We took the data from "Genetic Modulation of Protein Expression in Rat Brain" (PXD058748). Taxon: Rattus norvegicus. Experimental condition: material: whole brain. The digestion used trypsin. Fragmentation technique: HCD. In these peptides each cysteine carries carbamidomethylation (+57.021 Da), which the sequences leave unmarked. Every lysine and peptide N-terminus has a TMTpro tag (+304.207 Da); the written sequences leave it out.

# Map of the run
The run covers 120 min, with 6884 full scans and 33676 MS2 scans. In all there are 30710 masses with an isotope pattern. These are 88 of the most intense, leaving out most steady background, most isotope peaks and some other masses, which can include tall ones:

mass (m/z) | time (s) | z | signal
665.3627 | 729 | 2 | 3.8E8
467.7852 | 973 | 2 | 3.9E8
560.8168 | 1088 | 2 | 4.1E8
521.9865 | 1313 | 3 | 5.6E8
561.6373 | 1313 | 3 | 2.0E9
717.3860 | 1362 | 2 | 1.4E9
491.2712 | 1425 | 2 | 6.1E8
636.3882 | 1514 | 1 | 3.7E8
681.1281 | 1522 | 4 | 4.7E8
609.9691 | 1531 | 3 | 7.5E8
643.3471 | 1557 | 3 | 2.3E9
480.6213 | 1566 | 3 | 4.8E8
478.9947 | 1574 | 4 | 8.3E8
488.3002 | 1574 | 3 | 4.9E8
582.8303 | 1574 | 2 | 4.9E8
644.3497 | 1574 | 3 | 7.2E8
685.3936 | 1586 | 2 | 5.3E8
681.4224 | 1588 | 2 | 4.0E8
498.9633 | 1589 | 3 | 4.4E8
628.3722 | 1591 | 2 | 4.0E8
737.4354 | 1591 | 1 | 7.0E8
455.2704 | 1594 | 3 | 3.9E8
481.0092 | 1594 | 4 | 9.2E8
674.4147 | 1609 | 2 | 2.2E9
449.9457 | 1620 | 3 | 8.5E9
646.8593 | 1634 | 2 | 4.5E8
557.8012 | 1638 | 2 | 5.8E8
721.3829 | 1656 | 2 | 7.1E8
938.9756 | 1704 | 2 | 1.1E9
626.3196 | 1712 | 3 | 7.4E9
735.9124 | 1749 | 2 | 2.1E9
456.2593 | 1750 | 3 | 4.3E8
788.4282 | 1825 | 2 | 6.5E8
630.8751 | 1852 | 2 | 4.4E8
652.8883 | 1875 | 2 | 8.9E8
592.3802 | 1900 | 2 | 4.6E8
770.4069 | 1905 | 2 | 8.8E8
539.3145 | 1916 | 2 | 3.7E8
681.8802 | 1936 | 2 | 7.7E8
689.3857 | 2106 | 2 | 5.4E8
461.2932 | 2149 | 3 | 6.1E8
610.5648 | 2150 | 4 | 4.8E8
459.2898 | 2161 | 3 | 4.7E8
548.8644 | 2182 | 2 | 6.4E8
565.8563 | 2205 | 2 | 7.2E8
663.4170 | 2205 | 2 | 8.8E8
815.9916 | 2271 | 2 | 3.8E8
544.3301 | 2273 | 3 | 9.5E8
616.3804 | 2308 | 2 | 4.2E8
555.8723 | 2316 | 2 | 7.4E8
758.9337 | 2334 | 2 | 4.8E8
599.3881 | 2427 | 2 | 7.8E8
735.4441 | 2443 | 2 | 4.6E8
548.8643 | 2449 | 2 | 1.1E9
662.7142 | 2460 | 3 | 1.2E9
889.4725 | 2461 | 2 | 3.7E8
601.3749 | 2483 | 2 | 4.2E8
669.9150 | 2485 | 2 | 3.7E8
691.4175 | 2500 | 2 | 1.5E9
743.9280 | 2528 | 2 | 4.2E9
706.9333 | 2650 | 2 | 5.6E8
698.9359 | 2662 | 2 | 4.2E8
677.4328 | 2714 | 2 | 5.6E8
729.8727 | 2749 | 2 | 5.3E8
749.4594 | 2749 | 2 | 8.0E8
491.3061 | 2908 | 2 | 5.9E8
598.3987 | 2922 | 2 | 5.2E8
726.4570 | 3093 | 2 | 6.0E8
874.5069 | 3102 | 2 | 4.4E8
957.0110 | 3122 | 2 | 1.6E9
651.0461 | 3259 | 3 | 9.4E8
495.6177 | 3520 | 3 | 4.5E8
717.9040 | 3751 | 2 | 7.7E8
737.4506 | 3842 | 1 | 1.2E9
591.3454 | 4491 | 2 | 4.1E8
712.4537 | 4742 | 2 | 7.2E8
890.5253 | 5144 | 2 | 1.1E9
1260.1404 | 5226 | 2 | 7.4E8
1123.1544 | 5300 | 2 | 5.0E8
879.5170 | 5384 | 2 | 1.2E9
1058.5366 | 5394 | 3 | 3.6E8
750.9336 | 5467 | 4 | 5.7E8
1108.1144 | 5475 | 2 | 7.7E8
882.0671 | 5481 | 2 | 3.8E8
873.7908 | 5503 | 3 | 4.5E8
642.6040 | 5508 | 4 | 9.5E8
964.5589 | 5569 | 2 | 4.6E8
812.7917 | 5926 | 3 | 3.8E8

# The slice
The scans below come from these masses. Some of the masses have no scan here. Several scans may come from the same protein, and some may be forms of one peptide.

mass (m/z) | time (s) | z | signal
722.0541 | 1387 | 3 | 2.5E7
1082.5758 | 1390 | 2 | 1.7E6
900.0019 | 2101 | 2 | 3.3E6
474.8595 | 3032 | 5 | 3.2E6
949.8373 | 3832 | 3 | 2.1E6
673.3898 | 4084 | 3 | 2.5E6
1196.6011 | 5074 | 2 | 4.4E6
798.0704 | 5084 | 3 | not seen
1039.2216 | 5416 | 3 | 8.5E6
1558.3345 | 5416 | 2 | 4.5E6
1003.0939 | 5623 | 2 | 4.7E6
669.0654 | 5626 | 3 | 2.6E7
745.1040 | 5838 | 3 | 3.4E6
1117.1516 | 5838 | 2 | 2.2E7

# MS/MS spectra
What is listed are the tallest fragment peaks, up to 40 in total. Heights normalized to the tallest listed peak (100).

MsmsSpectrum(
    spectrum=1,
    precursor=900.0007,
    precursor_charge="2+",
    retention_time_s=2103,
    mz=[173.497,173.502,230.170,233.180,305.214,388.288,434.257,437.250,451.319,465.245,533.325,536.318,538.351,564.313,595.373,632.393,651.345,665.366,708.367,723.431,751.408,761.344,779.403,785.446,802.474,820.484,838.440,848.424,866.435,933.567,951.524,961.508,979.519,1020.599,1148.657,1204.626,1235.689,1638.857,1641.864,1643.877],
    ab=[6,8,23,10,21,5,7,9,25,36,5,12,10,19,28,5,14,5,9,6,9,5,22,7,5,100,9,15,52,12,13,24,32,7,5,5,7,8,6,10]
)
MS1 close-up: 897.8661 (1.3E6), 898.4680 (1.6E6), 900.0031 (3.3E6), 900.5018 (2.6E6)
Fragment ions:
451.319 y1
538.351 y2
595.373 y3
723.431 y4
820.484 y5
933.567 y6
1020.599 y7
1148.657 y9
1235.689 y10
465.245 b1
564.313 b2
651.345 b3
708.367 b4
779.403 b5
866.435 b6
979.519 b7
1204.626 b9
802.474 y5-H2O
848.424 b6-H2O
961.508 b7-H2O
437.250 a1
536.318 a2
751.408 a5
838.440 a6
951.524 a7
305.214 tag ion
Proposed sequence: CVSGASLPQGSK
Match confidence: 99%

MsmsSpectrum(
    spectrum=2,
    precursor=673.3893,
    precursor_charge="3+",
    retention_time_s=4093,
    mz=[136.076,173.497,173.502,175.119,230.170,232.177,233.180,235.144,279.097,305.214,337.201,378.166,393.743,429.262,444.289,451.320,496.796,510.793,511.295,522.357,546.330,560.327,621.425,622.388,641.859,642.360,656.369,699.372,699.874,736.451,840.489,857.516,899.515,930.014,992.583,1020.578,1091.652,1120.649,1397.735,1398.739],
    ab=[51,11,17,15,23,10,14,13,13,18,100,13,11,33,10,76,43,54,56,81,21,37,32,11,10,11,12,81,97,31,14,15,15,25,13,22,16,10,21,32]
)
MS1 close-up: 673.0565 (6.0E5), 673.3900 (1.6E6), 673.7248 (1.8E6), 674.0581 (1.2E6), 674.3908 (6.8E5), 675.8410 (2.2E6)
Fragment ions:
451.320 y1
522.357 y2
621.425 y3
736.451 y4
899.515 y5
337.201 b3++
393.743 b4++
857.516 b5
429.262 b5++
1020.578 b6
510.793 b6++
560.327 b7++
641.859 b8++
1397.735 b9
699.372 b9++
656.369 b3-NH3
840.489 b5-NH3
992.583 a6
279.097 int. YD
378.166 int. VYD
136.076 immonium Y
305.214 tag ion
511.295 b6++ isotope
642.360 b8++ isotope
699.874 b9++ isotope
1398.739 b9 isotope
Proposed sequence: RPDIAYVYDVAK
Match confidence: 99%

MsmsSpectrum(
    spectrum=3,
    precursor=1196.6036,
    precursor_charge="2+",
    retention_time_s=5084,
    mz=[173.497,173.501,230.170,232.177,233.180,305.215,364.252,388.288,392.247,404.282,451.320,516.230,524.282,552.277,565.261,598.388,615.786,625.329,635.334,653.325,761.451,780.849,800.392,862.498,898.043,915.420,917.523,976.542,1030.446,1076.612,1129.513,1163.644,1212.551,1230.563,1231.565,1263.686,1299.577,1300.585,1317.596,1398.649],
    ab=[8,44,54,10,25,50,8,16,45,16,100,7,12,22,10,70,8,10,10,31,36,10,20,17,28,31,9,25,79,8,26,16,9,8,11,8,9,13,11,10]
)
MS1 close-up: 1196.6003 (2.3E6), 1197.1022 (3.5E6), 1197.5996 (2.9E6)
Fragment ions:
451.320 y1
598.388 y2
761.451 y3
862.498 y4
976.542 y5
1263.686 y8
392.247 b1
552.277 b2
653.325 b3
800.392 b4
915.420 b5
1030.446 b6
1129.513 b7
1230.563 b8
1317.596 b9
1212.551 b8-H2O
1299.577 b9-H2O
1398.649 b10-H2O
364.252 a1
524.282 a2
625.329 a3
305.215 tag ion
1231.565 b8 isotope
1300.585 b9-H2O isotope
Proposed sequence: SCTFDDVTSVNTYFK
Match confidence: 99%

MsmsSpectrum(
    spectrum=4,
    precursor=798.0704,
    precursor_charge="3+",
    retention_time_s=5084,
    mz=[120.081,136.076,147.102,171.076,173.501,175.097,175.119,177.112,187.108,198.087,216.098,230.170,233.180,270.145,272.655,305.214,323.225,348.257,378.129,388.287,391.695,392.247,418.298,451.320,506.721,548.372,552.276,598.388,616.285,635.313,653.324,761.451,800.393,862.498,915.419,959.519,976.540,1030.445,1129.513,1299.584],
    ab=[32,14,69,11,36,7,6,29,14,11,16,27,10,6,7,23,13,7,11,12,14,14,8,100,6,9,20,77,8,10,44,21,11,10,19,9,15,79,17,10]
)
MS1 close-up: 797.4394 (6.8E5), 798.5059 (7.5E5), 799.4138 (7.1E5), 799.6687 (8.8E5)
The same neutral mass as scan 3, at another charge and at about the same time. The peaks in common include that scan's b5, b6, b7, y1, y2, y3, y4 and y5.
Fragment ions:
451.320 y1
598.388 y2
761.451 y3
862.498 y4
976.540 y5
392.247 b1
552.276 b2
653.324 b3
800.393 b4
915.419 b5
1030.445 b6
1129.513 b7
959.519 y5-NH3
635.313 b3-H2O
1299.584 b9-H2O
187.108 int. SV
198.087 int. NT-H2O
216.098 int. NT
378.129 int. FDD
120.081 immonium F
136.076 immonium Y
305.214 tag ion
Proposed sequence: SCTFDDVTSVNTYFK
Match confidence: 99%

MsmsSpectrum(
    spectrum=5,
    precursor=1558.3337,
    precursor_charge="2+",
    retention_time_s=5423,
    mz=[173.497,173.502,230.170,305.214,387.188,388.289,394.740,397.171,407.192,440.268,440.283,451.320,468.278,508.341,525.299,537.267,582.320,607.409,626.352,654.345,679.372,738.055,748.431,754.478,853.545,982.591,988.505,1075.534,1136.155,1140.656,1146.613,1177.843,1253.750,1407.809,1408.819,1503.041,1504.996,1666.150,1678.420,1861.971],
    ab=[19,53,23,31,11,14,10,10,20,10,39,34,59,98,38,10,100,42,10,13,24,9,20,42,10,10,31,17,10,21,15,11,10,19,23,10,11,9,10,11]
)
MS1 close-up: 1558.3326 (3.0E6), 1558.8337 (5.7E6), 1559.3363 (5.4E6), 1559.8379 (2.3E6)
Fragment ions:
451.320 y1
508.341 y2
607.409 y3
754.478 y4
853.545 y5
982.591 y6
1140.656 y8
1253.750 y9
1407.809 y11
468.278 b1
525.299 b2
582.320 b3
679.372 b4
988.505 b7
1075.534 b8
440.283 a1
387.188 int. GTEV
397.171 int. PPDS
407.192 int. PPPD
305.214 tag ion
1408.819 y11 isotope
Proposed sequence: YGGPPPDSVYSGVQPGIGTEVFVGK
Match confidence: 99%

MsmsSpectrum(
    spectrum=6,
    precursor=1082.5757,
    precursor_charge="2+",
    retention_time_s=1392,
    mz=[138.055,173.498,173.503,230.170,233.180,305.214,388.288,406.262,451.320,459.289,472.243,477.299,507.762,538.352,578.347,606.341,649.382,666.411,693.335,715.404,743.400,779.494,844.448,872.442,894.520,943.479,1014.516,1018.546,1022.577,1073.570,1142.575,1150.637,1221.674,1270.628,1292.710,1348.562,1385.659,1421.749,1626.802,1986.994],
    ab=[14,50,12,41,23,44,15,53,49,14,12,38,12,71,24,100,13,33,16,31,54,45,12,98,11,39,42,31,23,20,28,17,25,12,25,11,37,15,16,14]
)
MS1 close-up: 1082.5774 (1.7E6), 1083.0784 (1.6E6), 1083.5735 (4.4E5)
Fragment ions:
451.320 y1
538.352 y2
666.411 y3
779.494 y4
894.520 y5
1022.577 y6
1150.637 y7
1221.674 y8
1292.710 y9
1421.749 y10
406.262 b1
477.299 b2
606.341 b3
743.400 b4
872.442 b5
943.479 b6
1014.516 b7
507.762 b7++
1142.575 b8
1270.628 b9
1385.659 b10
693.335 b10++
1626.802 b12
649.382 y3-NH3
459.289 b2-H2O
578.347 a3
715.404 a4
844.448 a5
1073.570 p-H2O++
305.214 tag ion
Proposed sequence: TAEHEAAQQDLQSK
Match confidence: 99%

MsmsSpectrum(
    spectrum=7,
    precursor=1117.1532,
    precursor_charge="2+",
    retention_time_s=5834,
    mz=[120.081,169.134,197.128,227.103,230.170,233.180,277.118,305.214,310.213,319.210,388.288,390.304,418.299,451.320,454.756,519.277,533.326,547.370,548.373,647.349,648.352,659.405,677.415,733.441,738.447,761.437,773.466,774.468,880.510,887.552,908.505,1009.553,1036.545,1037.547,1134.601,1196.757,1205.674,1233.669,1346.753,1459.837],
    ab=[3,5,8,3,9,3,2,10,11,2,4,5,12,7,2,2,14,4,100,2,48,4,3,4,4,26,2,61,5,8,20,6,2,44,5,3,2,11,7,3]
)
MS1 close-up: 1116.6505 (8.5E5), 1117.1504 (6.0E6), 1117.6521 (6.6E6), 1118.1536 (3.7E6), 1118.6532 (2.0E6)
Fragment ions:
451.320 y1
548.373 y2
677.415 y3
774.468 y4
887.552 y5
1196.757 y8
418.299 b1
533.326 b2
648.352 b3
761.437 b4
908.505 b5
1037.547 b6
1134.601 b7
1233.669 b8
1346.753 b9
1459.837 b10
659.405 y3-H2O
390.304 a1
733.441 a4
880.510 a5
1009.553 a6
1205.674 a8
169.134 int. PV-CO
197.128 int. PV
227.103 int. EP
277.118 int. FE
310.213 int. PVL
120.081 immonium F
305.214 tag ion
Proposed sequence: LDDIFEPVLIPEPK
Match confidence: 99%

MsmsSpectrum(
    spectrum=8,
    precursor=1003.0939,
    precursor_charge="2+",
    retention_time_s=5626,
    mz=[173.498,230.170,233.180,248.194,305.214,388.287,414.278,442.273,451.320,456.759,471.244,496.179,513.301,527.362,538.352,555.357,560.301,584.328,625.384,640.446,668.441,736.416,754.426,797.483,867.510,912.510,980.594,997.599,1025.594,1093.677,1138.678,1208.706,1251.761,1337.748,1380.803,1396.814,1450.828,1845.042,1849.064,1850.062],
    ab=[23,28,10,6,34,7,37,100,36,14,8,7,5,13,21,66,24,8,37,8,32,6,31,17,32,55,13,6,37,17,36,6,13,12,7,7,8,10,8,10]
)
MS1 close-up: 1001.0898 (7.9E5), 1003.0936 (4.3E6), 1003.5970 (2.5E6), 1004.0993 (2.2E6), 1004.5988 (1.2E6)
Fragment ions:
451.320 y1
538.352 y2
625.384 y3
754.426 y4
867.510 y5
980.594 y6
1093.677 y7
1208.706 y8
1337.748 y9
1450.828 y10
442.273 b1
555.357 b2
668.441 b3
797.483 b4
912.510 b5
1025.594 b6
513.301 b6++
1138.678 b7
1251.761 b8
1380.803 b9
736.416 y4-H2O
414.278 a1
527.362 a2
640.446 a3
997.599 a6
471.244 int. LIED
305.214 tag ion
Proposed sequence: HLIEDLIIESSK
Match confidence: 99%

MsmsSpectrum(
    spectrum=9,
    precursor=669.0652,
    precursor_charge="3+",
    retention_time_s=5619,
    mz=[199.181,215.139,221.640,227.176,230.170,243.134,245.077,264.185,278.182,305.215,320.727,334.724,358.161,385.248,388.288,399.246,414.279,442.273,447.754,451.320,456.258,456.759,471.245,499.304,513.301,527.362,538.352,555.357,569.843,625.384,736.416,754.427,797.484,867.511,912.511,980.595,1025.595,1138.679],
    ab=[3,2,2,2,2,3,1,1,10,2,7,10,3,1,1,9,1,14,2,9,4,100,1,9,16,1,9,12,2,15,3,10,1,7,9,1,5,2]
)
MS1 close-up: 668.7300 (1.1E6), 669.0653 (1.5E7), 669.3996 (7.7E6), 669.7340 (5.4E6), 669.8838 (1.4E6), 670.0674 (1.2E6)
The same neutral mass as scan 8, at another charge and at about the same time. Recurring here: that scan's b6++, b7, y1, y2, y3, y4, y5 and y6.
Fragment ions:
451.320 y1
538.352 y2
625.384 y3
754.427 y4
867.511 y5
980.595 y6
442.273 b1
221.640 b1++
555.357 b2
278.182 b2++
334.724 b3++
797.484 b4
399.246 b4++
912.511 b5
456.759 b5++
1025.595 b6
513.301 b6++
1138.679 b7
569.843 b7++
736.416 y4-H2O
447.754 b5-H2O++
414.279 a1
527.362 a2
199.181 int. LI-CO
215.139 int. IE-CO
227.176 int. LI
243.134 int. IE
245.077 int. ED
358.161 int. IED
471.245 int. LIED
305.215 tag ion
Proposed sequence: HLIEDLIIESSK
Match confidence: 99%

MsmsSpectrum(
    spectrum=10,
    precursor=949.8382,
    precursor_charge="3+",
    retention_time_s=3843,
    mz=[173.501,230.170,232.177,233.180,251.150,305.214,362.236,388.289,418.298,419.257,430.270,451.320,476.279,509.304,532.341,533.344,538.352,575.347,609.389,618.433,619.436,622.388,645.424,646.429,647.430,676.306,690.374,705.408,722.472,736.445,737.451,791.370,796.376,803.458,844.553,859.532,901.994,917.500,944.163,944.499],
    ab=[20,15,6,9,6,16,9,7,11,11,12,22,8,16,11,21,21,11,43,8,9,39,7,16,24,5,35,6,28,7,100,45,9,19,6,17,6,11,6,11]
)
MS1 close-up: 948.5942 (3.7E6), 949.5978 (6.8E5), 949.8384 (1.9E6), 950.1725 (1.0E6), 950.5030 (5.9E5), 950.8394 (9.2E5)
Fragment ions:
451.320 y1
538.352 y2
609.389 y3
722.472 y4
859.532 y5
430.270 y5++
419.257 b1
476.279 b2
575.347 b3
690.374 b4
803.458 b5
917.500 b6
705.408 y11-H2O++
944.163 p-NH3+++
305.214 tag ion
944.499 p-NH3+++ isotope
Proposed sequence: NGVDINTCNQNGLNGLHLASK
Match confidence: 99%

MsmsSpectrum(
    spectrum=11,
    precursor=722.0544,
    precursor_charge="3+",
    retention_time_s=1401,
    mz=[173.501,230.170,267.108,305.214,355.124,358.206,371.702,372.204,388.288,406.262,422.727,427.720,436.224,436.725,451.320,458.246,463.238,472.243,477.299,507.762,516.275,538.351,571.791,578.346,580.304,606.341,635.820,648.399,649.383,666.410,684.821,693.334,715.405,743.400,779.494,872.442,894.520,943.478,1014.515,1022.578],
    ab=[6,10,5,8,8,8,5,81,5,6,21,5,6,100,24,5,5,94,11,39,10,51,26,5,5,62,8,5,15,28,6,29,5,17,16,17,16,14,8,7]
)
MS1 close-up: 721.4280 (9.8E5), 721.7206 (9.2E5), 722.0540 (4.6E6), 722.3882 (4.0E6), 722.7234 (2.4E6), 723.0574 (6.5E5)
Same neutral mass as scan 6, at another charge and at about the same time. The peaks in common include scan 6's b7++, b10++, y1, y2, y3, y4, y5 and y6.
Fragment ions:
451.320 y1
538.351 y2
666.410 y3
779.494 y4
894.520 y5
1022.578 y6
406.262 b1
477.299 b2
606.341 b3
743.400 b4
372.204 b4++
872.442 b5
436.725 b5++
943.478 b6
472.243 b6++
1014.515 b7
507.762 b7++
571.791 b8++
635.820 b9++
693.334 b10++
648.399 y3-H2O
649.383 y3-NH3
427.720 b5-H2O++
463.238 b6-H2O++
684.821 b10-NH3++
578.346 a3
715.405 a4
267.108 int. EH
305.214 tag ion
Proposed sequence: TAEHEAAQQDLQSK
Match confidence: 99%

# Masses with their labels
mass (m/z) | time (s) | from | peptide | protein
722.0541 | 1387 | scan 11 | TAEHEAAQQDLQSK | Ktn1
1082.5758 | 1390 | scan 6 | TAEHEAAQQDLQSK | Ktn1
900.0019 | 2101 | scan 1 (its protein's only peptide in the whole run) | CVSGASLPQGSK | Mark4 (rests on one peptide)
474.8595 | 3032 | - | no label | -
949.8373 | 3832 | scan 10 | NGVDINTCNQNGLNGLHLASK | Ank1
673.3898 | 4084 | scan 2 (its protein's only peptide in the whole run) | RPDIAYVYDVAK | Nek7 (rests on one peptide)
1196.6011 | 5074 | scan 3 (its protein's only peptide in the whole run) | SCTFDDVTSVNTYFK | Sv2c (rests on one peptide)
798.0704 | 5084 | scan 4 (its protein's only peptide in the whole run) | SCTFDDVTSVNTYFK | Sv2c (rests on one peptide)
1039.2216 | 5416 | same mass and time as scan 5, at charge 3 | YGGPPPDSVYSGVQPGIGTEVFVGK | Hnrnpr
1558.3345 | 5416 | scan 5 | YGGPPPDSVYSGVQPGIGTEVFVGK | Hnrnpr
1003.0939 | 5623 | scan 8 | HLIEDLIIESSK | Dmtn
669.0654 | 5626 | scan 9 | HLIEDLIIESSK | Dmtn
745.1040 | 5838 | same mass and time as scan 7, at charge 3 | LDDIFEPVLIPEPK | Ckap5
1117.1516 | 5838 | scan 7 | LDDIFEPVLIPEPK | Ckap5